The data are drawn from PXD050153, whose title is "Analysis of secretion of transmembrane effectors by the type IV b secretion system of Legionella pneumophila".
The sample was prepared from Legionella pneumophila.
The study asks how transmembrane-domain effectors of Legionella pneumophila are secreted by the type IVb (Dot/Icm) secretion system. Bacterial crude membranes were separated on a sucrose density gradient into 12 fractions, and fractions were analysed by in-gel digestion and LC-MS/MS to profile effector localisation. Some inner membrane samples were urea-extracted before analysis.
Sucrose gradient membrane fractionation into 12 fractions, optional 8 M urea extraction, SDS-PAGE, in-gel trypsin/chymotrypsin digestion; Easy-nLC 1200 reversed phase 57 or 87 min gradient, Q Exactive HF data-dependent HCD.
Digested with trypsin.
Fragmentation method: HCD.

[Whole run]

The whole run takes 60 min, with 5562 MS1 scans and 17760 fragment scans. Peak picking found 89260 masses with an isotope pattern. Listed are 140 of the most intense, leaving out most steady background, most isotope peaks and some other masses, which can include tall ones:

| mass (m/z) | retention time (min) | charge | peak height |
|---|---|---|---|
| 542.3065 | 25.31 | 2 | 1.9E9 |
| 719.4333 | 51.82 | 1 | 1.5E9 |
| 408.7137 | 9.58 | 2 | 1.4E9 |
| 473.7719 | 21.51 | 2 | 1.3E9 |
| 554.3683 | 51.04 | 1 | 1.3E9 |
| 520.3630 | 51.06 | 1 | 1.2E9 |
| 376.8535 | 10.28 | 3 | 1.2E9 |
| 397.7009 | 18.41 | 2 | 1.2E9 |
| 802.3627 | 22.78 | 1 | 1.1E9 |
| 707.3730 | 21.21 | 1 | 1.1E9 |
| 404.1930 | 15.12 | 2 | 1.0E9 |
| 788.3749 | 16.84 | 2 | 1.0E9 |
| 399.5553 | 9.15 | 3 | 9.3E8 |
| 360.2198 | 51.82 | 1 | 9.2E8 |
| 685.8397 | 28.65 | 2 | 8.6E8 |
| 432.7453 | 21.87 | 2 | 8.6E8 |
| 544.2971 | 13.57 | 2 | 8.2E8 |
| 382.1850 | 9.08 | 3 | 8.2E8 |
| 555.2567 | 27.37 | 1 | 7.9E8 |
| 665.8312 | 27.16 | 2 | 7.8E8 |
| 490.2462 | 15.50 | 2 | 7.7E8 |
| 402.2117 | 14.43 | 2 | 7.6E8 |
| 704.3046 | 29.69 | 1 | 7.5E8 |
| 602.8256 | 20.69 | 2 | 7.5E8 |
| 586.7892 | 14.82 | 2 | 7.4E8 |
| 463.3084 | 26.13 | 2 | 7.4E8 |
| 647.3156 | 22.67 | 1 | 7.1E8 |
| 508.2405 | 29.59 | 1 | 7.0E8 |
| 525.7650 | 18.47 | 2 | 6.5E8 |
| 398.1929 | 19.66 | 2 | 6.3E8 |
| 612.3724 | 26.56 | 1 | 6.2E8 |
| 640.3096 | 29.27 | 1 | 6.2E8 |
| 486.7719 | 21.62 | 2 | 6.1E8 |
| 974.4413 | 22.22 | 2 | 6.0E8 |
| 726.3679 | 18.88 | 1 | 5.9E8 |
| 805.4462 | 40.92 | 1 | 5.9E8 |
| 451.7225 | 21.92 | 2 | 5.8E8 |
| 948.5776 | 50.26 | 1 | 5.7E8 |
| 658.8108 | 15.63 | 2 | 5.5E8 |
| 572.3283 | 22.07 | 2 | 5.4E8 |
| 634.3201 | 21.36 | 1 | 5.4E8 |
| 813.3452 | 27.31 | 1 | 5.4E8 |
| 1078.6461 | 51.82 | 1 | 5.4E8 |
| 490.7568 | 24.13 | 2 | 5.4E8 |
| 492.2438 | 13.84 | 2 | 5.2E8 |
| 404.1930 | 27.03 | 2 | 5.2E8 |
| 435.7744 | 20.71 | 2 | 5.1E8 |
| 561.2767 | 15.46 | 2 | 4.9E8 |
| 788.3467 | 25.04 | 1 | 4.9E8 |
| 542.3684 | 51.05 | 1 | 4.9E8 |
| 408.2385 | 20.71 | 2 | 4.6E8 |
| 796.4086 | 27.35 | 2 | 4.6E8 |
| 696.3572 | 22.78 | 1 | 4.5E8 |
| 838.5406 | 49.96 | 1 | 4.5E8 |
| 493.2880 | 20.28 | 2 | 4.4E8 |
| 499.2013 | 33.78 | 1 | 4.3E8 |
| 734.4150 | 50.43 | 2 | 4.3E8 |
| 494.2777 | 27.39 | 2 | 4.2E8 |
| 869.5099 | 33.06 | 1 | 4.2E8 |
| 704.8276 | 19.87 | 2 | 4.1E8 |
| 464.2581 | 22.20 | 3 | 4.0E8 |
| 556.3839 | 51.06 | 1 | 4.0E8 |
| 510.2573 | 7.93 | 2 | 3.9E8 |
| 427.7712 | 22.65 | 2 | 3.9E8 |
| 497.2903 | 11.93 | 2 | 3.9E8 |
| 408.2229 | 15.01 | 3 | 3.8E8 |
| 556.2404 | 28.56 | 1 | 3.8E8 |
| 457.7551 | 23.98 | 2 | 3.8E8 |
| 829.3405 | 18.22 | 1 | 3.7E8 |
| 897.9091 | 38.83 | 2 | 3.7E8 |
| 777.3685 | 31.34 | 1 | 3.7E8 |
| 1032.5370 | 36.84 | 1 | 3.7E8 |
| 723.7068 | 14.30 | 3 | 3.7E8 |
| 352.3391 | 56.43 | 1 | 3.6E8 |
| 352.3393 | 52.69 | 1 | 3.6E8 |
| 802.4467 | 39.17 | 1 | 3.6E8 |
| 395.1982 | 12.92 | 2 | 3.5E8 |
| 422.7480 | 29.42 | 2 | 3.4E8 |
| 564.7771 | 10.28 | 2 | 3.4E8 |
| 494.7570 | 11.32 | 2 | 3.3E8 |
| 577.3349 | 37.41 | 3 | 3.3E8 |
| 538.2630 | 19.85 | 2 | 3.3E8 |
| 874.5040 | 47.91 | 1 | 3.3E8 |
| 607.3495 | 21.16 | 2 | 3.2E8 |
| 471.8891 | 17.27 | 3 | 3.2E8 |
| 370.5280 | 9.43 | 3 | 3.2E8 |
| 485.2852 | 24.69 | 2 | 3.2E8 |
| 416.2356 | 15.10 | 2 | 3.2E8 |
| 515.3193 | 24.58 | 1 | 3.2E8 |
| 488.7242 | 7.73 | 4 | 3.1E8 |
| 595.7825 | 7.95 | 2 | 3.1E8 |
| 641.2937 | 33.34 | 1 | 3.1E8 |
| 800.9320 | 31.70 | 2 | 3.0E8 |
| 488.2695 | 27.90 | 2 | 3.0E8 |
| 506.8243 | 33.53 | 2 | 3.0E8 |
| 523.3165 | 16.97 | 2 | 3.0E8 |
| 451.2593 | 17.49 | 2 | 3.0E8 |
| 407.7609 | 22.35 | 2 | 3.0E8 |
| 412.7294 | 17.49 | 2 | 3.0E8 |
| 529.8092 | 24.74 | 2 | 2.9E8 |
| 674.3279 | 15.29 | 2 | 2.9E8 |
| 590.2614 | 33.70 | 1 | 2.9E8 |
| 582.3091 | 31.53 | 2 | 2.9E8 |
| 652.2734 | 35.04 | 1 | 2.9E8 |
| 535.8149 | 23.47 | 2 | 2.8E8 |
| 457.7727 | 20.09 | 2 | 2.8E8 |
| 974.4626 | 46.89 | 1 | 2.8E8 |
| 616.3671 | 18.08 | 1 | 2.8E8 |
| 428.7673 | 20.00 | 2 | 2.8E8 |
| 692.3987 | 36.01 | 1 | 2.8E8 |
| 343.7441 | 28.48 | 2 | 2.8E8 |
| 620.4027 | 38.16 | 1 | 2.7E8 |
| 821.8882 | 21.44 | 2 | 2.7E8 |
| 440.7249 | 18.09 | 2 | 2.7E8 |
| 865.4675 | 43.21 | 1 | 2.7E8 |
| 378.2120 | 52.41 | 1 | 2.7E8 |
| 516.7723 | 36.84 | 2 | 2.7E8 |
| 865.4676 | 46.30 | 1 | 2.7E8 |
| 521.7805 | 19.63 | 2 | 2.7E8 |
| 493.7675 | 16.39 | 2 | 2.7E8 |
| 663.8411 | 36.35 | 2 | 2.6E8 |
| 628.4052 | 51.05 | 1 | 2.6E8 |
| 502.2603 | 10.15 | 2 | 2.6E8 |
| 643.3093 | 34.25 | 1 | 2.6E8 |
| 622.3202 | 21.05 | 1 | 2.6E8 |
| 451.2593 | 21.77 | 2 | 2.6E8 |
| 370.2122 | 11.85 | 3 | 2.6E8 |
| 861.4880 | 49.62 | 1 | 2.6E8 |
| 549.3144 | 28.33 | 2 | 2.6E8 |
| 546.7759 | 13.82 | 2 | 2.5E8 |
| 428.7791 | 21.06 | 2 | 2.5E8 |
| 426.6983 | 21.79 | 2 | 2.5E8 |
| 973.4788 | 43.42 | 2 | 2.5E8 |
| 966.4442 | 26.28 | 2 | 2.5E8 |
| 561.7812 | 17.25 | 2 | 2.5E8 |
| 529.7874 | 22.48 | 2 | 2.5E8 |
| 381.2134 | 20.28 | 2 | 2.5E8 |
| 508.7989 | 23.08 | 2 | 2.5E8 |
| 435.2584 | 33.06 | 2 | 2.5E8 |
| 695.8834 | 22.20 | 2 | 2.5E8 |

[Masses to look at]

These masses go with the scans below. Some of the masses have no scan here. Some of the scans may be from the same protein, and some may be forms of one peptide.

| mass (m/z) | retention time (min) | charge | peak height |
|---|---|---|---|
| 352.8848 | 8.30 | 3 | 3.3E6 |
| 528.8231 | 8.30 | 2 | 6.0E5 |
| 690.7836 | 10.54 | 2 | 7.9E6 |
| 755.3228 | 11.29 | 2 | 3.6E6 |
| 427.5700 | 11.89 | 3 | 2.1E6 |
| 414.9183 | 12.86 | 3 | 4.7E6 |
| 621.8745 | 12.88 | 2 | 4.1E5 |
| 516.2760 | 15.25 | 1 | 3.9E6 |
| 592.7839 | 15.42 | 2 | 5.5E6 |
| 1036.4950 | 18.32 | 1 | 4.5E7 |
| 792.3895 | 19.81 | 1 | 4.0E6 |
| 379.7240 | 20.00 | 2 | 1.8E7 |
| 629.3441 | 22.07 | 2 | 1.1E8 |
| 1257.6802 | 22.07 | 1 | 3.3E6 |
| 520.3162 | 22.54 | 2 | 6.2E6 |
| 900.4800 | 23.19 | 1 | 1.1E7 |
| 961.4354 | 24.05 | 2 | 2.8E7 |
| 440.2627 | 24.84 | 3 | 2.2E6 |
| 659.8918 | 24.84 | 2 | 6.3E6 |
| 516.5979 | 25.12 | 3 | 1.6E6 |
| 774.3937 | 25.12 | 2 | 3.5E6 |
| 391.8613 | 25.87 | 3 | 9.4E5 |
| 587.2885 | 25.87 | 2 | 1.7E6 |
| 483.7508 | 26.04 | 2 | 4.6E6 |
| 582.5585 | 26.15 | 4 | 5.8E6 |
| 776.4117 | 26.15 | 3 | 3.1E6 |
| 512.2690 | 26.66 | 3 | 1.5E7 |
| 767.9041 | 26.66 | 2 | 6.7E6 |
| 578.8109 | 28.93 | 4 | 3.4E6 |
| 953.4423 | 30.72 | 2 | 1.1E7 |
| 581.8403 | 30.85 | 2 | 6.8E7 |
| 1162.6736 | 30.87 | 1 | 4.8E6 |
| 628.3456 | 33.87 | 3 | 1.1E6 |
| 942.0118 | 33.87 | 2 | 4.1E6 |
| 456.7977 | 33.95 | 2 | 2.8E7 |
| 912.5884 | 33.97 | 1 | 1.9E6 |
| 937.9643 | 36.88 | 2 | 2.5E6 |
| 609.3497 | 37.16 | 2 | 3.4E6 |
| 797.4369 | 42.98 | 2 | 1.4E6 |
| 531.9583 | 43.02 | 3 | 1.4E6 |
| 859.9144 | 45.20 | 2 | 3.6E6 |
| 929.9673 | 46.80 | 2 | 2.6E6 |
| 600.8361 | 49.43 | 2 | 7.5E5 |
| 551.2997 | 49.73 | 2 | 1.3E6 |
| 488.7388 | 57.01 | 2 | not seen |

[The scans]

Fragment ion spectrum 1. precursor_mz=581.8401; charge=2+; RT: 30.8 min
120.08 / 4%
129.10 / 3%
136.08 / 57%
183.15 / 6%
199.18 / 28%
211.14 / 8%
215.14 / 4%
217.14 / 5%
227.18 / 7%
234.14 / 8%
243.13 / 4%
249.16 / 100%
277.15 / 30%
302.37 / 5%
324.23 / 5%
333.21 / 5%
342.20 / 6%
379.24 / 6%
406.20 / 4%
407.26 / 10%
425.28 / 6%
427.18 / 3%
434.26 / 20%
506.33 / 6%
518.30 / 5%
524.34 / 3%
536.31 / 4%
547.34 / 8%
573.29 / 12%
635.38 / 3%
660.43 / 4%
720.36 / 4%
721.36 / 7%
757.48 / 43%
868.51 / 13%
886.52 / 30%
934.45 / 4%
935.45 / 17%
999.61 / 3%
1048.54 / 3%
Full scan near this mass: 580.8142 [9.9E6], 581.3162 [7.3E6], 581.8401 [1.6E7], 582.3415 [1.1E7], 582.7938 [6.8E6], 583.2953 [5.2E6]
Interpretation: YIEPLITVSK 0.99
From: Large ribosomal subunit protein bL17 (rplQ, Q5ZYL7)
Ions assigned:
a2 249.16
Y immonium 136.08
y7 757.48
b2 277.15
y8 886.52
y4 434.26
y8-H2O 868.51
y5 547.34
y2 234.14
internal-PL 211.14
internal-PL-CO 183.15
y7^2 379.24
internal-PLIT 425.28
y3 333.21
internal-PLI 324.23
b3 406.20
y6 660.43
internal-IE 243.13
internal-IT 215.14
y9 999.61
y1-H2O 129.10
internal-PLITV 524.34
Apparently also in the isolation window: IIDVFPAEEK, 2+, precursor 580.81. Ions: b2 227.18, b3 342.20, y5 573.29, y6 720.36, y8 934.45

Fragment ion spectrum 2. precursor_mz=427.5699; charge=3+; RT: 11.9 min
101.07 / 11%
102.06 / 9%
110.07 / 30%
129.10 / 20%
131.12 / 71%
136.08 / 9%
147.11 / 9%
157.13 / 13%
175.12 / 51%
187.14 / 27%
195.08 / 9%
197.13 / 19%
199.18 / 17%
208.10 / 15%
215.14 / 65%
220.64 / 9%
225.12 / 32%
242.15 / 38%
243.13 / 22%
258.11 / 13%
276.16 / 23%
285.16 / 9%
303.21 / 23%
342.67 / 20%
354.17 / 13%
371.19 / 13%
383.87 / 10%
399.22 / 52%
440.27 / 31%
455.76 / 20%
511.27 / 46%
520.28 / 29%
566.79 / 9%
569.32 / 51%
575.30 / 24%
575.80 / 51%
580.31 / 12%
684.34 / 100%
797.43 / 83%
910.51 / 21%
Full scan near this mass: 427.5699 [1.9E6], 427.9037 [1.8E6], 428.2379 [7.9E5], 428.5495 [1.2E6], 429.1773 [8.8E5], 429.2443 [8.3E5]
Interpretation: LQEIIDEHKR 0.99
From: Lpg1751 family Dot/Icm T4SS effector (O6C86_08105, A0AAP3HE54)
Ions assigned:
y5 684.34
y6 797.43
internal-EI-CO 215.14
y6^2 399.22
y9-NH3^2 575.80
y1 175.12
y4 569.32
y8-H2O^2 511.27
b2 242.15
b2-NH3 225.12
y3 440.27
H immonium 110.07
y8^2 520.28
y9-H2O^2 575.30
y4-H2O^2 276.16
y2 303.21
internal-EI 243.13
y7 910.51
y5^2 342.67
y7^2 455.76
internal-QE 258.11
b3-NH3 354.17
b3 371.19
Q immonium 101.07
y4^2 285.16
y3^2 220.64
E immonium 102.06

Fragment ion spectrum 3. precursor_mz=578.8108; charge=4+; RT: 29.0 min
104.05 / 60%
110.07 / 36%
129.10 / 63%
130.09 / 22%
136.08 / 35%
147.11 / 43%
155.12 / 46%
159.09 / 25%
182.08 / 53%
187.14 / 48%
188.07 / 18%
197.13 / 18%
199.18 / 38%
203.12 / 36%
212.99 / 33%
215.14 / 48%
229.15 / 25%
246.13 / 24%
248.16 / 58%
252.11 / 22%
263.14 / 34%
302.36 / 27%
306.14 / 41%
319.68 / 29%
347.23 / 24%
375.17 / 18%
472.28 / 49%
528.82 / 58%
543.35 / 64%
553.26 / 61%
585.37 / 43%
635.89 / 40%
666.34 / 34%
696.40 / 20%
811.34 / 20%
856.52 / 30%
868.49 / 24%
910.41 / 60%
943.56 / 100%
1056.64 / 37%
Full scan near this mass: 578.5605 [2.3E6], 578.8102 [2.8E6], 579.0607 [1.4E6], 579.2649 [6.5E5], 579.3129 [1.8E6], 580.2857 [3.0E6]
Interpretation: VMNHAIEDMTLISGQKPVVTK via the M+1 peak 0.99
From: Large ribosomal subunit protein uL5 (rplE, Q5ZYN1)
Ions assigned:
y9 943.56
y5 543.35
y1-H2O 129.10
b5 553.26
b8 910.41
M immonium 104.05
y2 248.16
y10^2 528.82
y9^2 472.28
y4-NH3^2 215.14
y11^2 585.37
y1 147.11
y12^2 635.89
y10 1056.64
H immonium 110.07
a2 203.12
b6 666.34
y8 856.52
y3 347.23
y1-NH3 130.09
internal-NH 252.11
internal-PV 197.13

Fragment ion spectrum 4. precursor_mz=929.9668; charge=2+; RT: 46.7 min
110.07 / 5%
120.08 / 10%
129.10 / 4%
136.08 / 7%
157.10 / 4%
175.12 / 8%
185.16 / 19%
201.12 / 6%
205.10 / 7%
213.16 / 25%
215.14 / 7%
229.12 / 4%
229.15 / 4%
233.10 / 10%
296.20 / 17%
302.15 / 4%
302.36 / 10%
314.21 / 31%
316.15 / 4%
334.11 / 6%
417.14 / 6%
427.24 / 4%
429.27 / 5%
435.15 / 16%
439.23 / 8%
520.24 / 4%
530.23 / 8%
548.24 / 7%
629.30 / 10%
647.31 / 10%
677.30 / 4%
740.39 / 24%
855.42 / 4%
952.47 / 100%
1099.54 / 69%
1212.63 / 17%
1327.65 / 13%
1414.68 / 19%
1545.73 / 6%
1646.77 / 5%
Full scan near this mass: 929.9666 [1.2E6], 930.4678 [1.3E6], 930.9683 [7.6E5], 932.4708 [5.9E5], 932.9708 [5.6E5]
Interpretation: VLTMSDIFPDSTITYR 0.99
From: DUF2165 domain-containing protein (JBK99_06435, A0AAN5Q299)
Ions assigned:
y8 952.47
y9 1099.54
b3 314.21
b2 213.16
y6 740.39
a2 185.16
y12 1414.68
b3-H2O 296.20
y10 1212.63
internal-TMSD 435.15
y11 1327.65
b6 647.31
b6-H2O 629.30
F immonium 120.08
internal-TM 233.10
y3 439.23
y1 175.12
internal-TM-CO 205.10
internal-LT 215.14
Y immonium 136.08
y13 1545.73
internal-MSD 334.11
internal-DI-CO 201.12
y14 1646.77
internal-SDI 316.15
internal-DI 229.12
y7 855.42
b4-H2O 427.24

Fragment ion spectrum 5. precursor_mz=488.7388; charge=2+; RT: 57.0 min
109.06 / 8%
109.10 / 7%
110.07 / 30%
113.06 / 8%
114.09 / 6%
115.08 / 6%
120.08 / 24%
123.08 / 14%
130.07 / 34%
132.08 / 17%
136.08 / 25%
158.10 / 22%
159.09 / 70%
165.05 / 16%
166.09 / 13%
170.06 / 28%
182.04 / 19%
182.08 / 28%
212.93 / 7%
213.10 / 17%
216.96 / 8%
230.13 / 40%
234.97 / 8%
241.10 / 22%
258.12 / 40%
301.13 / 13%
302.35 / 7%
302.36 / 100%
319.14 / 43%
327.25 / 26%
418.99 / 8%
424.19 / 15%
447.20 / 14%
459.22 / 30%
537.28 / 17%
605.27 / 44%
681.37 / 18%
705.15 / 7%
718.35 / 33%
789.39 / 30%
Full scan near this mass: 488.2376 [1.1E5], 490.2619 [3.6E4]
Interpretation: no confident match

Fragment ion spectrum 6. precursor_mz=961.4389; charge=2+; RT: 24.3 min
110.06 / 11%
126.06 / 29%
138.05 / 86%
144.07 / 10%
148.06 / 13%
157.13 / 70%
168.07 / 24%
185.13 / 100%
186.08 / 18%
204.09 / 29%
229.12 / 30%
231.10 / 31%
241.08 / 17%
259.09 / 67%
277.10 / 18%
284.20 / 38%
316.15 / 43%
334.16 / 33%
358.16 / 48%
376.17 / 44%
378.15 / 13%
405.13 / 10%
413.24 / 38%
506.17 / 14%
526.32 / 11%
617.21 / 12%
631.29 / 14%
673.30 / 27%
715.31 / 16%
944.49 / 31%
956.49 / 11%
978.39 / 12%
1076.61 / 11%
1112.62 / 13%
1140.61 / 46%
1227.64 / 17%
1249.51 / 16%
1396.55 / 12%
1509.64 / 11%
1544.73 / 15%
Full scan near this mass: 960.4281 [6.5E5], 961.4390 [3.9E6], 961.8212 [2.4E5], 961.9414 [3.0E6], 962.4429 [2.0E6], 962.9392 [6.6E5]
Interpretation: AIVELM[Oxidation]DRPVSSDDTEE 0.99
From: Large ribosomal subunit protein bL17 (rplQ, Q5ZYL7)
Ions assigned:
b2 185.13
a2 157.13
y2-H2O 259.09
b10 1140.61
b4 413.24
b3 284.20
b8 944.49
internal-TE 231.10
internal-VE 229.12
y2 277.10
b11 1227.64
y11 1249.51
b14 1544.73
y3 378.15
y1 148.06
a10 1112.62
y12 1396.55
y9 978.39
y13 1509.64
b10-CH4SO 1076.61
b5 526.32
internal-SSDD 405.13

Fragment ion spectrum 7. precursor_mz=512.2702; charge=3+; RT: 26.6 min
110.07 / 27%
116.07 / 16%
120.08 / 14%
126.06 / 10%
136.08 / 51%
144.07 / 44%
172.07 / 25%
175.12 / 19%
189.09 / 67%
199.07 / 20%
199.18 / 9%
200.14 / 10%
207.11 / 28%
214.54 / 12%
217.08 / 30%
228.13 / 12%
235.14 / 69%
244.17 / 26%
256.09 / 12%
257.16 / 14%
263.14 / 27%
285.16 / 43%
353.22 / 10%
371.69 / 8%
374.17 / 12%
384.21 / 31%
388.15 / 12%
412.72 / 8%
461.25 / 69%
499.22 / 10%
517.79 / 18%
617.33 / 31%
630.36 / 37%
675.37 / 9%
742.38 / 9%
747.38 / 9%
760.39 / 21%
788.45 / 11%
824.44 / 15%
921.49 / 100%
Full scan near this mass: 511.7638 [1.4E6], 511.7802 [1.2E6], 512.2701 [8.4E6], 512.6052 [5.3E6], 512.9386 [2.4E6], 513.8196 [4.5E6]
Interpretation: DTGNIIPGHGGILDR 0.99
From: Phosphatidate cytidylyltransferase (JBJ86_08420, A0AAN5PJJ2)
Ions assigned:
y9 921.49
y9^2 461.25
a2 189.09
internal-GNI 285.16
y6 630.36
y7^2 384.21
b2 217.08
H immonium 110.07
internal-GN 172.07
b2-H2O 199.07
y1 175.12
y10^2 517.79
y8 824.44
internal-NI 228.13
b4 388.15
b3-H2O 256.09
internal-NI-CO 200.14
y8^2 412.72

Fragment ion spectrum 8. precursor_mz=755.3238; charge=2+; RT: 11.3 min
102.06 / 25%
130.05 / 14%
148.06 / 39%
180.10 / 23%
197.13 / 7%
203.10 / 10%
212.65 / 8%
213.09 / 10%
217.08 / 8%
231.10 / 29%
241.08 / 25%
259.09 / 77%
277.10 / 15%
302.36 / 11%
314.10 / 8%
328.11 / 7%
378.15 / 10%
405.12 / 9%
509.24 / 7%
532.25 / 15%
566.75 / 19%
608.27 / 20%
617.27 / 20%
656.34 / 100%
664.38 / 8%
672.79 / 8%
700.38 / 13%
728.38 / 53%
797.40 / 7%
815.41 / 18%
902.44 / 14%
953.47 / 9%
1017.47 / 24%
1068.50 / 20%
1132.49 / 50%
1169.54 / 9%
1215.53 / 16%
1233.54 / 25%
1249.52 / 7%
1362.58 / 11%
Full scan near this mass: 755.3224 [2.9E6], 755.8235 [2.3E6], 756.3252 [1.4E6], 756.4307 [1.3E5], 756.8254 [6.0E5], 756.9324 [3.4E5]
Relative to scan 6, this peptide measures about 412.23 Da lighter. Shared peaks include that scan's y1, y2, y3 and y11. Moved by the same mass: that scan's b8 to 532.25 (b4 here), b10 to 728.38 (b6 here), b11 to 815.41 (b7 here), b14 to 1132.49 (b10 here).
Interpretation: LM[Oxidation]DRPVSSDDTEE 0.99
From: Large ribosomal subunit protein bL17 (rplQ, Q5ZYL7)
Ions assigned:
y2-H2O 259.09
b6 728.38
b10 1132.49
y1 148.06
internal-TE 231.10
E immonium 102.06
b11 1233.54
b9 1017.47
b10-CH4SO 1068.50
b11-H2O^2 608.27
b11^2 617.27
b10^2 566.75
b7 815.41
b11-H2O 1215.53
b4 532.25
y2 277.10
y1-H2O 130.05
b8 902.44
a6 700.38
b12 1362.58
internal-TE-H2O 213.09
internal-TE-CO 203.10
y3 378.15
b11-CH4SO 1169.54
internal-SSDD 405.12
b9-CH4SO 953.47
b12-H2O^2 672.79
b6-CH4SO 664.38
internal-DT 217.08
b9^2 509.24
y11 1249.52
b2-CH4SO 197.13
b7-H2O 797.40

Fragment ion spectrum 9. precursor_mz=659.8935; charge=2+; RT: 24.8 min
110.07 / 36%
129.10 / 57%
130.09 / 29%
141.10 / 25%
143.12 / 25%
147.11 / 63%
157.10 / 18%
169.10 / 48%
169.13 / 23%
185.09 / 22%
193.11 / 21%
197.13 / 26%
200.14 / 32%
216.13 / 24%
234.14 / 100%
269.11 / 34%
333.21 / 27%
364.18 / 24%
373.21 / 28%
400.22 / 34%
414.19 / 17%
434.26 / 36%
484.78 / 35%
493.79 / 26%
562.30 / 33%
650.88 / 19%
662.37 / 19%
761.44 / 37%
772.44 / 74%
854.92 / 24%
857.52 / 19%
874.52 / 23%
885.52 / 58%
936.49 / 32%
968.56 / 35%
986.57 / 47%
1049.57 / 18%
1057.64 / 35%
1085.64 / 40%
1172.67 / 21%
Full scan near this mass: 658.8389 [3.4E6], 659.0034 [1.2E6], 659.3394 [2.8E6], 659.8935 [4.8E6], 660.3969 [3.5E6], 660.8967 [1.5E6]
Compared with scan 1, the neutral mass is about 156.11 Da heavier. Shared peaks include scan 1's y2, y3 and y4. Moved by the same mass: that scan's b3 to 562.30 (b4 here).
Interpretation: RYIEPLITVSK 0.90
From: Large ribosomal subunit protein bL17 (rplQ, Q5ZYL7)
Ions assigned:
y2 234.14
b6 772.44
y1 147.11
b7 885.52
y1-H2O 129.10
b8 986.57
b9 1085.64
y4 434.26
b8-H2O 968.56
a9 1057.64
b8-H2O^2 484.78
b4 562.30
y1-NH3 130.09
y3 333.21
b8^2 493.79
y2-H2O 216.13
b10 1172.67
a7 857.52
prec-H2O^2 650.88

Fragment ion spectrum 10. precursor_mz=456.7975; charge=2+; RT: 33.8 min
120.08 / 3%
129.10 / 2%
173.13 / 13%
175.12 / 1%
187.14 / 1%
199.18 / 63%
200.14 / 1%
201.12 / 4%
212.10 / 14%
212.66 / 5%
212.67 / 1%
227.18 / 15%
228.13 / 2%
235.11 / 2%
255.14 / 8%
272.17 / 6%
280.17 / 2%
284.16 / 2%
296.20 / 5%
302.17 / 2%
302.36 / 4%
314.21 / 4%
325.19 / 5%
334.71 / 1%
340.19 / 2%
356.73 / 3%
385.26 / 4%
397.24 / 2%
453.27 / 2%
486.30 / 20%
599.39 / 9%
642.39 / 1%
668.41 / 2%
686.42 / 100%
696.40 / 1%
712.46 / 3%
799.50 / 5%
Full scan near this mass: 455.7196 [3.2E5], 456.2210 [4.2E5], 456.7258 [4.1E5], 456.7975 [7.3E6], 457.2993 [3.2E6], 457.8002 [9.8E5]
Interpretation: LISITLPR 0.99
From: Large ribosomal subunit protein uL5 (rplE, Q5ZYN1)
Ions assigned:
y6 686.42
a2 199.18
y4 486.30
b2 227.18
internal-IS-CO 173.13
y5 599.39
y2-NH3 255.14
y2 272.17
y7 799.50
b3-H2O 296.20
internal-IS 201.12
b3 314.21
y3 385.26
internal-SIT 302.17
y6-H2O 668.41
internal-SIT-H2O 284.16
y1 175.12
y6-H2O^2 334.71

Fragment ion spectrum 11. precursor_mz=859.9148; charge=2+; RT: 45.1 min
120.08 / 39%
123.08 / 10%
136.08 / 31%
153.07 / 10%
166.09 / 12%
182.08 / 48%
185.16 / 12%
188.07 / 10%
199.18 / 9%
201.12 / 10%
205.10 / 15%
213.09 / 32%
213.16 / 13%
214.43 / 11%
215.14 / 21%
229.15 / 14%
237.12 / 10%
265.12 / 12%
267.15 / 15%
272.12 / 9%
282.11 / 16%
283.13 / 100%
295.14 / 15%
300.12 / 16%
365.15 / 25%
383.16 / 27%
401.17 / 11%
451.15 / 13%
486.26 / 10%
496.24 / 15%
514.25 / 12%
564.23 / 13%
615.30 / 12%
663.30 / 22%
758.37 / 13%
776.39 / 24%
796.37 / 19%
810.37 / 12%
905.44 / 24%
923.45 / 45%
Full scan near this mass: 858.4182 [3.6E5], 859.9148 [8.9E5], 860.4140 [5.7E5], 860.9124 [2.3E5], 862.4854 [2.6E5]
Interpretation: VLTM[Oxidation]SDIFPDSTITY 0.90
From: DUF2165 domain-containing protein (JBK99_06435, A0AAN5Q299)
Ions assigned:
y2 283.13
y1 182.08
b8 923.45
F immonium 120.08
internal-PD 213.09
Y immonium 136.08
b8-H2O 905.44
b7 776.39
b6 663.30
internal-LT 215.14
y7 796.37
internal-PDS-H2O 282.11
internal-PDS 300.12
internal-TM[Oxidation]SD 451.15
b7-H2O 758.37
b2 213.16
internal-PDSTI 514.25
a2 185.16
y2-H2O 265.12
internal-PDSTIT 615.30
internal-PDST 401.17

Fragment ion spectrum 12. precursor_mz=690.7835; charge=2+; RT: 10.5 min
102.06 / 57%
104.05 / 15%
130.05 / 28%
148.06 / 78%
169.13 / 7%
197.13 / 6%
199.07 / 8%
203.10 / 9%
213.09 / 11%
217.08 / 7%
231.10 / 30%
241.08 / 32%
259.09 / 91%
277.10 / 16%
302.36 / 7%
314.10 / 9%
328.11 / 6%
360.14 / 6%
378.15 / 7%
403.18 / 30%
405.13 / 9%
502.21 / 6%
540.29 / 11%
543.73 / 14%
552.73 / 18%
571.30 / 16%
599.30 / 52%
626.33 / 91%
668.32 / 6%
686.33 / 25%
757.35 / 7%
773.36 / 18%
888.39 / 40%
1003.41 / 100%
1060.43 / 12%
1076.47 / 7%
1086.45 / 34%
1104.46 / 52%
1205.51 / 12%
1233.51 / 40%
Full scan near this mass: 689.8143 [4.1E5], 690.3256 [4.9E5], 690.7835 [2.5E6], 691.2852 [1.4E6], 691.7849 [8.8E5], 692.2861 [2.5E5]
Relative to scan 8, the neutral mass is about 129.08 Da lighter. The peaks in common include scan 8's y1, y2 and y3. Moved by the same mass: that scan's b4 to 403.18 (b3 here), b6 to 599.30 (b5 here), b7 to 686.33 (b6 here), b8 to 773.36 (b7 here), b9 to 888.39 (b8 here).
Interpretation: MDRPVSSDDTEE 0.99
From: Large ribosomal subunit protein bL17 (rplQ, Q5ZYL7)
Ions assigned:
b9 1003.41
y2-H2O 259.09
y1 148.06
E immonium 102.06
b5 599.30
b10 1104.46
b11 1233.51
b8 888.39
b10-H2O 1086.45
b3 403.18
internal-TE 231.10
y1-H2O 130.05
b6 686.33
b7 773.36
b10^2 552.73
y2 277.10
a5 571.30
M immonium 104.05
b10-H2O^2 543.73
a11 1205.51
internal-TE-H2O 213.09
internal-TE-CO 203.10
internal-SSDD 405.13
internal-DT-H2O 199.07
a10 1076.47
y3 378.15
internal-PV-CO 169.13
internal-DT 217.08
internal-PV 197.13
b9^2 502.21
b6-H2O 668.32
y3-H2O 360.14

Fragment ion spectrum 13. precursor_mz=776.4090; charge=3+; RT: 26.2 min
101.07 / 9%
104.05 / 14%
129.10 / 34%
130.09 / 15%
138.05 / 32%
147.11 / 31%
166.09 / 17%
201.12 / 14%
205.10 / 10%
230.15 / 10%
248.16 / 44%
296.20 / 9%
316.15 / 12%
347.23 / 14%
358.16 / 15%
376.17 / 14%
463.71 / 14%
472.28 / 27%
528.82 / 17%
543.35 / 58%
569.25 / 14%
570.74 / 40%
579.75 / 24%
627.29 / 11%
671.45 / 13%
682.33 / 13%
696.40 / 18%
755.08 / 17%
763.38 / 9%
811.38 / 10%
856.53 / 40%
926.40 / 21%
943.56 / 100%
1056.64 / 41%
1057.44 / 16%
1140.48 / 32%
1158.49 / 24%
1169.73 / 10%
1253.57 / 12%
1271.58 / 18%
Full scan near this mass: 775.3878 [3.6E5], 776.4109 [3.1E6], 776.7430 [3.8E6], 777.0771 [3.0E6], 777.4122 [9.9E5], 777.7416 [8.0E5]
Interpretation: VM[Oxidation]NHAIEDMTLISGQKPVVTK 0.99
From: Large ribosomal subunit protein uL5 (rplE, Q5ZYN1)
Ions assigned:
y9 943.56
y5 543.35
y2 248.16
y10 1056.64
b10-H2O^2 570.74
y8 856.53
y1-H2O 129.10
b10-H2O 1140.48
y1 147.11
y9^2 472.28
b10 1158.49
b10^2 579.75
b8 926.40
b11 1271.58
y10^2 528.82
prec-CH4SO^3 755.08
b9 1057.44
internal-IED 358.16
y1-NH3 130.09
internal-IS 201.12
M immonium 104.05
b5 569.25
b8^2 463.71
y3 347.23
b6 682.33
y6 671.45
b11-H2O 1253.57
b11-H2O^2 627.29
y11 1169.73
b7 811.38
y2-H2O 230.15
internal-PVV 296.20
Q immonium 101.07

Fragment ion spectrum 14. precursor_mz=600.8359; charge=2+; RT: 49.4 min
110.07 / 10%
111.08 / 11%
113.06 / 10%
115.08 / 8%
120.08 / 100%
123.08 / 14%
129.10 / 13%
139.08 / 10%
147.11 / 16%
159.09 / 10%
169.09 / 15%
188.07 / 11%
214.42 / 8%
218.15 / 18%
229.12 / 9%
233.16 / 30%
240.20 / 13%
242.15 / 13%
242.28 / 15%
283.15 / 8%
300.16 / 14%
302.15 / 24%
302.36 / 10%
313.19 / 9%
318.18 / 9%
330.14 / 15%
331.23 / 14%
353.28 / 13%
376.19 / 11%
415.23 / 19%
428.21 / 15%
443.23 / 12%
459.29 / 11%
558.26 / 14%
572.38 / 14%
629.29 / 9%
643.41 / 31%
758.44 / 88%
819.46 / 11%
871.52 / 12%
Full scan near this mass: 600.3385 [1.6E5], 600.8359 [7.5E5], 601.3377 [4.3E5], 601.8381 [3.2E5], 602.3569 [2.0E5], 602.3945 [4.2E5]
Interpretation: [Gln->pyro-Glu]-QAFIDALQIAK 0.99
From: BON domain-containing protein (JBK99_08355, A0AAN5TB99)
Ions assigned:
F immonium 120.08
y7 758.44
y6 643.41
a3 302.15
a4 415.23
y2 218.15
y1 147.11
b3 330.14
internal-DALQ 428.21
y3 331.23
b5 558.26
y5 572.38
internal-IDA 300.16
y1-H2O 129.10
internal-LQ 242.15
y8 871.52
b4 443.23
y4 459.29
internal-FID 376.19
internal-ID 229.12
b6 629.29
internal-ALQ 313.19

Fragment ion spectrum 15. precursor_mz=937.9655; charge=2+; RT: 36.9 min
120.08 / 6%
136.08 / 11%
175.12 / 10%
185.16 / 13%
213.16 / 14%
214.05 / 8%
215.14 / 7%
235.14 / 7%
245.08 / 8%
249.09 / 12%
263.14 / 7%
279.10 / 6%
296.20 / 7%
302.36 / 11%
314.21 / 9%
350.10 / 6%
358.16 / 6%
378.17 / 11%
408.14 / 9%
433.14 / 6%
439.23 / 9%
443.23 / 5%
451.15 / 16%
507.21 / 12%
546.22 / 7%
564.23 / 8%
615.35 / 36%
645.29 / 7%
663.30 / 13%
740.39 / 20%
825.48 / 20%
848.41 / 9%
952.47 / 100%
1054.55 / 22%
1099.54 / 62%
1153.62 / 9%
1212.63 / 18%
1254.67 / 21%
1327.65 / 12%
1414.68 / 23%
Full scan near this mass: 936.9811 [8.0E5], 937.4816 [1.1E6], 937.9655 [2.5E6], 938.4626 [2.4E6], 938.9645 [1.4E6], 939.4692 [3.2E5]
Relative to scan 4, this peptide measures about 16.00 Da heavier. The peaks in common include scan 4's y1, y3, y6, y8, y9, y10, y11 and y12. Moved by the same mass: that scan's b6 to 663.30.
Interpretation: VLTM[Oxidation]SDIFPDSTITYR 0.99
From: DUF2165 domain-containing protein (JBK99_06435, A0AAN5Q299)
Ions assigned:
y8 952.47
y9 1099.54
y12 1414.68
y6 740.39
y10 1212.63
internal-TM[Oxidation]SD 451.15
b2 213.16
b6 663.30
a2 185.16
y11 1327.65
internal-TM[Oxidation] 249.09
Y immonium 136.08
y1 175.12
y3 439.23
b3 314.21
b6-H2O 645.29
b3-H2O 296.20
internal-LT 215.14
F immonium 120.08
internal-M[Oxidation]SD 350.10
b4-H2O 443.23

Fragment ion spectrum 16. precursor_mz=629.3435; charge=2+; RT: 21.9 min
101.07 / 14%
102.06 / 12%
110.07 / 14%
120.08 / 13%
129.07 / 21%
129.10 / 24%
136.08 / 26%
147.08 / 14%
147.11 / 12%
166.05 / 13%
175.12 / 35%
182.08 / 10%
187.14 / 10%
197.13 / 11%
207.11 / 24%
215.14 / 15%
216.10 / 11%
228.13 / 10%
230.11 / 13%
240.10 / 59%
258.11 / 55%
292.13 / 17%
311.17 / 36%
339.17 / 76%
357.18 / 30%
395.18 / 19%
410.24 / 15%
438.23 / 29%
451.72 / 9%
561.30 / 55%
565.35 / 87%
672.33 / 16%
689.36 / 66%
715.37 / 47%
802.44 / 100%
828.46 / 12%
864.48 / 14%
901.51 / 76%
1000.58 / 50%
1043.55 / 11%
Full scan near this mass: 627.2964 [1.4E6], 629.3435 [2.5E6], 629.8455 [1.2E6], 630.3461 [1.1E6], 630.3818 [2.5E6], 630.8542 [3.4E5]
Interpretation: EQVVIQGTLDR 0.99
From: Chemiosmotic efflux system protein A-like protein (ceaA, Q8RNQ8)
Ions assigned:
y7 802.44
y8 901.51
b3-H2O 339.17
y6 689.36
b2-H2O 240.10
y5 561.30
b2 258.11
y9 1000.58
y1 175.12
b3 357.18
b4-H2O 438.23
y6-NH3 672.33
internal-TL 215.14
Q immonium 101.07
a2 230.11
a1 102.06
internal-TL-H2O 197.13
internal-TL-CO 187.14
internal-QV 228.13

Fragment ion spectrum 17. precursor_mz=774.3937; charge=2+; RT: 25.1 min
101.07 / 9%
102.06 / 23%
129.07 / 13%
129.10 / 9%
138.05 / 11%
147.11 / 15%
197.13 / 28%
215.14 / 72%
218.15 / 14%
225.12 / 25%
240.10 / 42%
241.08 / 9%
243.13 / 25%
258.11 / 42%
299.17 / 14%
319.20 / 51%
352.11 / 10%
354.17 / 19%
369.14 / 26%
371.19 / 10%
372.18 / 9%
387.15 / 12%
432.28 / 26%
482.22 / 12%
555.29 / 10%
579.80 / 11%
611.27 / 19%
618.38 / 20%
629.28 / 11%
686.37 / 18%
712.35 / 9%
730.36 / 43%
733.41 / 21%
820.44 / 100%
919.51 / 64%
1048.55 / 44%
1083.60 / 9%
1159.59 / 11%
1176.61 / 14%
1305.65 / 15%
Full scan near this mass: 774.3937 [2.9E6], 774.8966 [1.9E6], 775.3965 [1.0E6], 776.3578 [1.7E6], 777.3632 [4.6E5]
Interpretation: EIEQEVSDSVITAK 0.99
From: BON domain-containing protein (JBK99_08355, A0AAN5TB99)
Ions assigned:
y8 820.44
a2 215.14
y9 919.51
y3 319.20
y10 1048.55
internal-EQ 258.11
internal-EQ-H2O 240.10
y4 432.28
internal-EQE-H2O 369.14
b2-H2O 225.12
b2 243.13
a1 102.06
y7 733.41
y6 618.38
b5-H2O 611.27
b3-H2O 354.17
y1 147.11
y12 1305.65
y11 1176.61
y2 218.15
internal-EQE 387.15
b4-H2O 482.22
y11-NH3 1159.59
y11-H2O^2 579.80
b5 629.28
internal-IEQ 371.19
b3 372.18
y1-H2O 129.10
Q immonium 101.07

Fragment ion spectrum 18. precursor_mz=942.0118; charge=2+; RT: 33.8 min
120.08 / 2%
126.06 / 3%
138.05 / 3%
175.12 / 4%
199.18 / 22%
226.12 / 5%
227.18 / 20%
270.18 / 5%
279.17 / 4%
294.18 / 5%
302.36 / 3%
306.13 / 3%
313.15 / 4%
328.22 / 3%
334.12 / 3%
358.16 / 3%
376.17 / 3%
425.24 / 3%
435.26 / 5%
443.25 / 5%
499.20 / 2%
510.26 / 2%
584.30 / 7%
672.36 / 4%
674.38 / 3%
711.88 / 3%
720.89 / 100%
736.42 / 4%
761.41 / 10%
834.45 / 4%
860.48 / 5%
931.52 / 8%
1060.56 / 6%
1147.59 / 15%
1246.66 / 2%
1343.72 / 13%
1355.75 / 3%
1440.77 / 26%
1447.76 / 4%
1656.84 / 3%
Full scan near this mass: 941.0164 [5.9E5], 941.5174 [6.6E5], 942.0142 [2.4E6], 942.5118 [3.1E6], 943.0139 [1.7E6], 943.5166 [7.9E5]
Interpretation: IITDPPVSEAVSSGEIIR 0.99
From: Lpg1751 family Dot/Icm T4SS effector (O6C86_08105, A0AAP3HE54)
Ions assigned:
y14^2 720.89
y14 1440.77
a2 199.18
b2 227.18
y11 1147.59
y13 1343.72
y7 761.41
y9 931.52
y10 1060.56
internal-PPV 294.18
b4 443.25
y8 860.48
y13^2 672.36
y1 175.12
b7 736.42
y16 1656.84
b4-H2O 425.24
b3 328.22
y6 674.38
y14-H2O^2 711.88
y12 1246.66
internal-PPVSE 510.26

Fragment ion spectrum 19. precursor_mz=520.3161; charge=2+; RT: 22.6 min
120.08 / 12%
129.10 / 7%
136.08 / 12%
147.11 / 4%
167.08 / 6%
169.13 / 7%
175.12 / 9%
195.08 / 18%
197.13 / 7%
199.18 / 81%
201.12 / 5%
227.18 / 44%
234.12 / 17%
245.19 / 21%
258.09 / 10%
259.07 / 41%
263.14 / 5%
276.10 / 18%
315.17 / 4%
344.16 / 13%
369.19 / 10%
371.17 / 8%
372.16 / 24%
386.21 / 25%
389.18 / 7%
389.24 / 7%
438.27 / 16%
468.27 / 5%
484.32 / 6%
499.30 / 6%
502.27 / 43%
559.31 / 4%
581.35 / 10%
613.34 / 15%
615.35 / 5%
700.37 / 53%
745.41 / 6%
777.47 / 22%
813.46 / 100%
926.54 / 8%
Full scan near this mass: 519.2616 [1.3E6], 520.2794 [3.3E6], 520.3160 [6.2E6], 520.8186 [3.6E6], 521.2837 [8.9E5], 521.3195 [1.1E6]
Interpretation: IIISNIPNR 0.99
From: Type II secretion system protein H (O6C86_07375, A0AAP3HDE4)
Ions assigned:
y7 813.46
a2 199.18
y6 700.37
b2 227.18
y3 386.21
y5 613.34
y3-NH3 369.19
y1 175.12
y8 926.54
y4 499.30
internal-IS 201.12
internal-ISN 315.17

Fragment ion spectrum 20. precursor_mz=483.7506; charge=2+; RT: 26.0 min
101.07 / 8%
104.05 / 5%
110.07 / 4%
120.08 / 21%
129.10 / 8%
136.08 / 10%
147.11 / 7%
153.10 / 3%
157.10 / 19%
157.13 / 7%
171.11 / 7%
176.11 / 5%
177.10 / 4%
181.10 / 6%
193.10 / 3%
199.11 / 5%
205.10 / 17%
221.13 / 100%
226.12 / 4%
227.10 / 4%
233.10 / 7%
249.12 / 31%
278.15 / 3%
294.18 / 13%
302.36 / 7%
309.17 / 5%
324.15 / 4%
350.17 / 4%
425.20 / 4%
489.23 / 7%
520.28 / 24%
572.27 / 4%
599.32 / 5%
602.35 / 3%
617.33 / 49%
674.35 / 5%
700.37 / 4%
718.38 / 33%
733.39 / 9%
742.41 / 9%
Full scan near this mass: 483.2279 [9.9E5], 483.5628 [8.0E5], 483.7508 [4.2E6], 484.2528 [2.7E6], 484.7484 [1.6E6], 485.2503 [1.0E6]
Interpretation: TFTPPEFK 0.99
From: Lpg1751 family Dot/Icm T4SS effector (O6C86_08105, A0AAP3HE54)
Ions assigned:
a2 221.13
y5 617.33
y6 718.38
b2 249.12
y4 520.28
F immonium 120.08
y2 294.18
y1-H2O 129.10
y1 147.11
internal-TP-CO 171.11
internal-TP-H2O 181.10
y5-H2O 599.32
internal-TP 199.11
y5^2 309.17
internal-PPE 324.15
y6-H2O 700.37
internal-PE 227.10
internal-TPPE 425.20
b3 350.17

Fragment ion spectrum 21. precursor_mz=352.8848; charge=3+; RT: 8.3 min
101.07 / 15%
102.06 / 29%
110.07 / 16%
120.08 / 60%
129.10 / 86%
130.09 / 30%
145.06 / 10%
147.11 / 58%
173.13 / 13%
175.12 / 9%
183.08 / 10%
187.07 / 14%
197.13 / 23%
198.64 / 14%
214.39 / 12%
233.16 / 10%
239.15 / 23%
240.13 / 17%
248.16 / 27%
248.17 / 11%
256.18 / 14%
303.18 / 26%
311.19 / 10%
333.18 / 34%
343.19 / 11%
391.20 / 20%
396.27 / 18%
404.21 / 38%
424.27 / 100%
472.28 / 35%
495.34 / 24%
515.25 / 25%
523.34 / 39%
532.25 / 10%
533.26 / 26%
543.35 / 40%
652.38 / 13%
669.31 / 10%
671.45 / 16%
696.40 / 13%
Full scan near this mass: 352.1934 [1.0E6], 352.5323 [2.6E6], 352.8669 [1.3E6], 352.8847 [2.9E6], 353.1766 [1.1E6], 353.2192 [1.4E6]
Against scan 13, this peptide measures about 1270.57 Da lighter. Shared peaks include that scan's y1, y2, y5, y6 and y9^2.
Interpretation: ISGQKPVVTK 0.99
From: Large ribosomal subunit protein uL5 (rplE, Q5ZYN1)
Ions assigned:
y1-H2O 129.10
y1 147.11
y5 543.35
y9^2 472.28
y1-NH3 130.09
y2 248.16
b3-H2O 240.13
y6 671.45
Q immonium 101.07
a2 173.13

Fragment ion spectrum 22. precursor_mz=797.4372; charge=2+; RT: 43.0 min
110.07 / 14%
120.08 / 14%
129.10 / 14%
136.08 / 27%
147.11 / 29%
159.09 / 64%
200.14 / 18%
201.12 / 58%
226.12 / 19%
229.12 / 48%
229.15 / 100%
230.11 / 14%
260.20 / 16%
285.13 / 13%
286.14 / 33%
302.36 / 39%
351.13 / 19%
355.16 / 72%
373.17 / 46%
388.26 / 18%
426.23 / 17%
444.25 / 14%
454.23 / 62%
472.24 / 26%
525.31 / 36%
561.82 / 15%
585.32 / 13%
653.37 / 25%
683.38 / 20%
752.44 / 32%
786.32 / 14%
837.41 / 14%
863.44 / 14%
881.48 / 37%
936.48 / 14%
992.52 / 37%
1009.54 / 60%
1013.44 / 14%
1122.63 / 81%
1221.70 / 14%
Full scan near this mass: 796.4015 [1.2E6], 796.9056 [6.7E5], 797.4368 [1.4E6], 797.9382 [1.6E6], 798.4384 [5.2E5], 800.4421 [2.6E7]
Interpretation: DLGSVIQEVQHQIK 0.99
From: Chemiosmotic efflux system protein A-like protein (ceaA, Q8RNQ8)
Ions assigned:
y9 1122.63
b4-H2O 355.16
b5-H2O 454.23
y8 1009.54
a2 201.12
b2 229.12
b4 373.17
y8-NH3 992.52
y7 881.48
y4 525.31
b3 286.14
y6 752.44
y1 147.11
b5 472.24
y5 653.37
y12^2 683.38
y3 388.26
y2 260.20
y9^2 561.82
y1-H2O 129.10
a5 444.25
H immonium 110.07
y10 1221.70
b6 585.32

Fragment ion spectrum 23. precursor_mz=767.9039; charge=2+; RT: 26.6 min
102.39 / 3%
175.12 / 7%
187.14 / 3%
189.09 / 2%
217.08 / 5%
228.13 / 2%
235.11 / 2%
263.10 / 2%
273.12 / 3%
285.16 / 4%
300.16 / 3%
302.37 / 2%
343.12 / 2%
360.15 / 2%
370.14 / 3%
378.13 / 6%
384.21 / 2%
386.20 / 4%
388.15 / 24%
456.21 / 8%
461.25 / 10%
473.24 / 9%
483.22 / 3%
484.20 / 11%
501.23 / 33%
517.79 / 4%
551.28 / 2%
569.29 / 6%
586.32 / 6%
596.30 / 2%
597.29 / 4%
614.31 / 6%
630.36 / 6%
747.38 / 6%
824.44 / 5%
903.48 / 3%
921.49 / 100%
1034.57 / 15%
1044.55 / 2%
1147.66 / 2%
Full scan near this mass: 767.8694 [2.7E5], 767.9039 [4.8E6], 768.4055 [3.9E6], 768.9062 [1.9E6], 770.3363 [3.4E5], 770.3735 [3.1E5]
The same neutral mass as scan 7, in a different charge state and at about the same time. The peaks in common include scan 7's b4, y1, y6, y7^2, y8, y9, y9^2 and y10^2.
Interpretation: DTGNIIPGHGGILDR 0.99
From: Phosphatidate cytidylyltransferase (JBJ86_08420, A0AAN5PJJ2)
Ions assigned:
y9 921.49
b5 501.23
b4 388.15
y10 1034.57
b5-NH3 484.20
y9^2 461.25
a5 473.24
y1 175.12
y6 630.36
a6 586.32
b6 614.31
b2 217.08
y8 824.44
y10^2 517.79
internal-GNI 285.16
b6-NH3 597.29
y3-NH3 386.20
b5-H2O 483.22
y2-NH3 273.12
y9-H2O 903.48
b4-H2O 370.14
a2 189.09
b6-H2O 596.30
y11 1147.66
internal-NI 228.13
y7^2 384.21
a4 360.15

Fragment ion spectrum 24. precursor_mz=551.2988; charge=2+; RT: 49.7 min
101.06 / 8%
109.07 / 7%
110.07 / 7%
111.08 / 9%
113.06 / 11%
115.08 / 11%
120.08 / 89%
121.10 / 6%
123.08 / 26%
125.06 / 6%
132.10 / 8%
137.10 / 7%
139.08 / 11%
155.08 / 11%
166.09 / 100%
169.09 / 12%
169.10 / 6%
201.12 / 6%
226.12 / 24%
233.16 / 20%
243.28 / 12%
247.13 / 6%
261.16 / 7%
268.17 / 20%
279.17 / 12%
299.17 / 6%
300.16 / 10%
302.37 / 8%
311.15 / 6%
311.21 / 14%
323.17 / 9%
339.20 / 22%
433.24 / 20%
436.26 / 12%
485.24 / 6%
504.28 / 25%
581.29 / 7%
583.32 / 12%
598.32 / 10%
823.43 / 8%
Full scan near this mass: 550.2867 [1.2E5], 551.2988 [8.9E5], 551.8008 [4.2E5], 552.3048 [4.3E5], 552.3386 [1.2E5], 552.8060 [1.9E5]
Interpretation: ADLANIPGALF 0.99
From: Chemiosmotic efflux system protein A-like protein (ceaA, Q8RNQ8)
Ions assigned:
y1 166.09
F immonium 120.08
y5 504.28
internal-PGA 226.12
internal-IPGA 339.20
internal-IPG 268.17
y2 279.17
internal-PG 155.08
b3 300.16
b6 598.32
b9 823.43
b6-NH3 581.29
y2-H2O 261.16
b5 485.24
internal-LAN 299.17

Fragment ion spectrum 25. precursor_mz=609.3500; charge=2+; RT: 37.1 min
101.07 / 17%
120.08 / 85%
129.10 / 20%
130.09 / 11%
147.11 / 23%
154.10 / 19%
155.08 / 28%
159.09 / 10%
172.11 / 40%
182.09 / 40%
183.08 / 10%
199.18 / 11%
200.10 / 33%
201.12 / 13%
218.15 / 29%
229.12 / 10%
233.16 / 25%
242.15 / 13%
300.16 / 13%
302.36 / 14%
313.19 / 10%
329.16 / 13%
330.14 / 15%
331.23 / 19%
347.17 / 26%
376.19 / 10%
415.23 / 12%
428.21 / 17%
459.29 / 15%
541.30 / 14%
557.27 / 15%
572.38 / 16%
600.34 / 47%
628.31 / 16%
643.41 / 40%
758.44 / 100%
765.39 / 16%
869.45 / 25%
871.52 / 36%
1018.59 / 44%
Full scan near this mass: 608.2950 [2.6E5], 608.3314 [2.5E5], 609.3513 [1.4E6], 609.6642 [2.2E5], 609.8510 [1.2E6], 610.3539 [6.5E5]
Against scan 14, the neutral mass is about 17.03 Da heavier. The peaks in common include that scan's y1, y2, y3, y4, y5, y6, y7 and y8. Shifted by that mass: that scan's b3 to 347.17.
Interpretation: QAFIDALQIAK 0.99
From: BON domain-containing protein (JBK99_08355, A0AAN5TB99)
Ions assigned:
y7 758.44
F immonium 120.08
prec-H2O^2 600.34
y9 1018.59
y6 643.41
a2 172.11
b2-H2O 182.09
y8 871.52
b2 200.10
y2 218.15
b3 347.17
b8-H2O 869.45
y1 147.11
y1-H2O 129.10
y3 331.23
internal-DALQ 428.21
a1 101.07
y5 572.38
b6-H2O 628.31
b3-NH3 330.14
y4 459.29
b5-H2O 557.27
internal-IDA 300.16
b3-H2O 329.16
internal-LQ 242.15
y2-NH3 201.12
y1-NH3 130.09
internal-FID 376.19
internal-ALQ 313.19
internal-ID 229.12
b2-NH3 183.08

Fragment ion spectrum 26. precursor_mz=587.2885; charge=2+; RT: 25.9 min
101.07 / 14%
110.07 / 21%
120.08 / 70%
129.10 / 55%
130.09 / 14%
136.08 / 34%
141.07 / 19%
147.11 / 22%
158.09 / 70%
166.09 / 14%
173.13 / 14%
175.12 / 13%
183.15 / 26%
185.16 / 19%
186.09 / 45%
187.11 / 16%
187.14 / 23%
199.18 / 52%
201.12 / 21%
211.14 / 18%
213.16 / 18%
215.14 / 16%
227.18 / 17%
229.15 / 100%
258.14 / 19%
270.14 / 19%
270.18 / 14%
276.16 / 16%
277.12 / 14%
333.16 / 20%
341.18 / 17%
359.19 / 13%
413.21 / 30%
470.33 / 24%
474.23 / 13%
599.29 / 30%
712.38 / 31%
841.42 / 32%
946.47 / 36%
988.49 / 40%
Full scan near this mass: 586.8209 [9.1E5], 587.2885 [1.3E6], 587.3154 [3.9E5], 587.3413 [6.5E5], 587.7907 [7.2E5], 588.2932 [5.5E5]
Interpretation: NAFEIWHEK 0.99
From: Chemiosmotic efflux system protein A-like protein (ceaA, Q8RNQ8)
Ions assigned:
a2 158.09
F immonium 120.08
y1-H2O 129.10
b2 186.09
y7 988.49
y6 841.42
y5 712.38
y3 413.21
y4 599.29
y1 147.11
H immonium 110.07
b3 333.16
y2-H2O 258.14
y2 276.16
y1-NH3 130.09
internal-FE 277.12

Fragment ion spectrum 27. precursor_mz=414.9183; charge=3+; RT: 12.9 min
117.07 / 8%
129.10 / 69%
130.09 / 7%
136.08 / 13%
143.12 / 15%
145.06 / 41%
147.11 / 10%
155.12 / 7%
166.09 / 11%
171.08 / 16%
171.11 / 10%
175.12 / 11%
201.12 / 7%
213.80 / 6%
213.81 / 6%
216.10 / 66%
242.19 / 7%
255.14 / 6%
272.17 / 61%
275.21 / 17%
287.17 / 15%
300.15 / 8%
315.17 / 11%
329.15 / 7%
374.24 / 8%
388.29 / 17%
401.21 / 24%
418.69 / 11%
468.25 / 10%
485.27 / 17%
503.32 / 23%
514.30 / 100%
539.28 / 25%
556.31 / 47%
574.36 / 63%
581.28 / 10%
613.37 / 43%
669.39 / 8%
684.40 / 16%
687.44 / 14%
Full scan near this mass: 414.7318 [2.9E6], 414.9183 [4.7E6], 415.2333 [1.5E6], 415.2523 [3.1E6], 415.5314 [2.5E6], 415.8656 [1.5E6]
Interpretation: KVEQALADIKK 0.99
From: Chemiosmotic efflux system protein A-like protein (ceaA, Q8RNQ8)
Ions assigned:
y1-H2O 129.10
y5 574.36
b5 556.31
b5-NH3 539.28
y4 503.32
y2 275.21
y3 388.29
b4 485.27
y6 687.44
b4-NH3 468.25
y1 147.11
internal-LAD 300.15
b6 669.39
y1-NH3 130.09
internal-EQA 329.15

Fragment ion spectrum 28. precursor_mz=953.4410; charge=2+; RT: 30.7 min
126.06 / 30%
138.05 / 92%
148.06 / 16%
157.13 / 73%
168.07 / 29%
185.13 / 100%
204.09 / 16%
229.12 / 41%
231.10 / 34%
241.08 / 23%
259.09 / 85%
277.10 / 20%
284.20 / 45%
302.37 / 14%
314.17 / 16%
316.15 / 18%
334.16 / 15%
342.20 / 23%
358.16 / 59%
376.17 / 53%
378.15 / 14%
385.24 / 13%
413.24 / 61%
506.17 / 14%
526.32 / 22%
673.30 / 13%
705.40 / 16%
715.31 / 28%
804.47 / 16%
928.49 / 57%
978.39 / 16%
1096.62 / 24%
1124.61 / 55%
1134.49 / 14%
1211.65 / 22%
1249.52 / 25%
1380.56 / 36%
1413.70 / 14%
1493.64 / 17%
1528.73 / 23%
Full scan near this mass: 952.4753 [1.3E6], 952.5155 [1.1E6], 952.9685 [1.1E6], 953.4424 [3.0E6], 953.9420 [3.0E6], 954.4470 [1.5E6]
Compared with scan 6, this peptide measures about 16.00 Da lighter. The peaks in common include that scan's b3, b4, b5, y1, y2, y3, y9 and y11. Moved by the same mass: scan 6's b8 to 928.49, b10 to 1124.61, b11 to 1211.65, b14 to 1528.73, y12 to 1380.56.
Interpretation: AIVELMDRPVSSDDTEE 0.99
From: Large ribosomal subunit protein bL17 (rplQ, Q5ZYL7)
Ions assigned:
b2 185.13
y2-H2O 259.09
a2 157.13
b4 413.24
b8 928.49
b10 1124.61
b3 284.20
internal-VE 229.12
y12 1380.56
internal-TE 231.10
y11 1249.52
a10 1096.62
internal-IVE 342.20
b14 1528.73
b5 526.32
b11 1211.65
y2 277.10
y13 1493.64
y1 148.06
y9 978.39
y3 378.15
b13 1413.70
y10 1134.49
a4 385.24

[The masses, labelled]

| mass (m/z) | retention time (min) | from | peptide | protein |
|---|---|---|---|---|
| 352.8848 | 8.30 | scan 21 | ISGQKPVVTK | rplE |
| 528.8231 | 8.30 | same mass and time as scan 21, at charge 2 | ISGQKPVVTK | rplE |
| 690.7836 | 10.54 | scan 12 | MDRPVSSDDTEE | rplQ |
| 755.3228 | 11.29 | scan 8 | LM[Oxidation]DRPVSSDDTEE | rplQ |
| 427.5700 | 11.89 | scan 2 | LQEIIDEHKR | Lpg1751 family Dot/Icm T4SS effector (A0AAP3HE54) |
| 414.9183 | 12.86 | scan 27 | KVEQALADIKK | ceaA |
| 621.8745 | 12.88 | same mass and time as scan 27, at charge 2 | KVEQALADIKK | ceaA |
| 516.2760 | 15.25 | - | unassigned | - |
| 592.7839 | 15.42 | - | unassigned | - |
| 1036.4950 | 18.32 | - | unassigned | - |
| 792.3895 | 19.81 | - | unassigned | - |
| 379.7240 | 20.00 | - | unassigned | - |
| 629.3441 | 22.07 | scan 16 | EQVVIQGTLDR | ceaA |
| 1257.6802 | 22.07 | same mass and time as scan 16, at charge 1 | EQVVIQGTLDR | ceaA |
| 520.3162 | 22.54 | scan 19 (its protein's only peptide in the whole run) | IIISNIPNR | Type II secretion system protein H (A0AAP3HDE4) (rests on one peptide) |
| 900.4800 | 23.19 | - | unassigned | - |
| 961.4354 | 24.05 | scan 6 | AIVELM[Oxidation]DRPVSSDDTEE | rplQ |
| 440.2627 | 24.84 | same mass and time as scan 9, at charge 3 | RYIEPLITVSK | rplQ |
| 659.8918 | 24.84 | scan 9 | RYIEPLITVSK | rplQ |
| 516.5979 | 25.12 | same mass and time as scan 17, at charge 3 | EIEQEVSDSVITAK | BON domain-containing protein (A0AAN5TB99) |
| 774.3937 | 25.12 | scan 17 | EIEQEVSDSVITAK | BON domain-containing protein (A0AAN5TB99) |
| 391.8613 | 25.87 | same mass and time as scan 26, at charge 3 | NAFEIWHEK | ceaA |
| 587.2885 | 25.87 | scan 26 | NAFEIWHEK | ceaA |
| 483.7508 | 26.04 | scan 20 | TFTPPEFK | Lpg1751 family Dot/Icm T4SS effector (A0AAP3HE54) |
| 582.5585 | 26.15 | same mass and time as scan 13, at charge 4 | VM[Oxidation]NHAIEDMTLISGQKPVVTK | rplE |
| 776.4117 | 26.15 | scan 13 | VM[Oxidation]NHAIEDMTLISGQKPVVTK | rplE |
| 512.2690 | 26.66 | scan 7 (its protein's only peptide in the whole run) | DTGNIIPGHGGILDR | Phosphatidate cytidylyltransferase (A0AAN5PJJ2) (rests on one peptide) |
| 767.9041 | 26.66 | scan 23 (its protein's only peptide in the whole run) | DTGNIIPGHGGILDR | Phosphatidate cytidylyltransferase (A0AAN5PJJ2) (rests on one peptide) |
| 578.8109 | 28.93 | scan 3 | VMNHAIEDMTLISGQKPVVTK via the M+1 peak | rplE |
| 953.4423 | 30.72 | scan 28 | AIVELMDRPVSSDDTEE | rplQ |
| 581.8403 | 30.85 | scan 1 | YIEPLITVSK | rplQ |
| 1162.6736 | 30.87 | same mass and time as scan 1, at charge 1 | YIEPLITVSK | rplQ |
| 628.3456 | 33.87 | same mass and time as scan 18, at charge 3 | IITDPPVSEAVSSGEIIR | Lpg1751 family Dot/Icm T4SS effector (A0AAP3HE54) |
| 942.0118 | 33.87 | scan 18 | IITDPPVSEAVSSGEIIR | Lpg1751 family Dot/Icm T4SS effector (A0AAP3HE54) |
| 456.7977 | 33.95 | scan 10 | LISITLPR | rplE |
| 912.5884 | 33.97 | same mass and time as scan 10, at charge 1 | LISITLPR | rplE |
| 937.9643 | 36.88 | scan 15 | VLTM[Oxidation]SDIFPDSTITYR | DUF2165 domain-containing protein (A0AAN5Q299) |
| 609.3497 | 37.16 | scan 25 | QAFIDALQIAK | BON domain-containing protein (A0AAN5TB99) |
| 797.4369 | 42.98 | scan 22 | DLGSVIQEVQHQIK | ceaA |
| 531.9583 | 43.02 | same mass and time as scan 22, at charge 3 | DLGSVIQEVQHQIK | ceaA |
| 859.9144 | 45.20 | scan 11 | VLTM[Oxidation]SDIFPDSTITY | DUF2165 domain-containing protein (A0AAN5Q299) |
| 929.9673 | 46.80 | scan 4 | VLTMSDIFPDSTITYR | DUF2165 domain-containing protein (A0AAN5Q299) |
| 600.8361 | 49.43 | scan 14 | [Gln->pyro-Glu]-QAFIDALQIAK | BON domain-containing protein (A0AAN5TB99) |
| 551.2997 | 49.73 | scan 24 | ADLANIPGALF | ceaA |
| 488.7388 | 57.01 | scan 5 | unassigned | - |

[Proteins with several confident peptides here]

- Scans 1, 6, 8, 9, 12 and 28: 5 peptides of Large ribosomal subunit protein bL17 (rplQ, Q5ZYL7). These scans cover residues 46-56 and 111-127 of its 127 residues.
- Scans 2, 18 and 20: 3 peptides of Lpg1751 family Dot/Icm T4SS effector (O6C86_08105, A0AAP3HE54). These scans cover residues 2-9, 31-48 and 215-224 of its 437 residues.
- Scans 3, 10, 13 and 21: 3 peptides of Large ribosomal subunit protein uL5 (rplE, Q5ZYN1). These scans cover residues 52-72 and 106-113 of its 186 residues.
- Scans 4, 11 and 15: 2 peptides of DUF2165 domain-containing protein (JBK99_06435, A0AAN5Q299). These scans cover residues 40-55 of its 163 residues.
- Scans 14, 17 and 25: 2 peptides of BON domain-containing protein (JBK99_08355, A0AAN5TB99). These scans cover residues 32-45 and 80-90 of its 188 residues.
- Scans 16, 22, 24, 26 and 27: 5 peptides of Chemiosmotic efflux system protein A-like protein (ceaA, Q8RNQ8). These scans cover residues 300-310, 670-680, 857-870, 984-994 and 1050-1058 of its 1066 residues.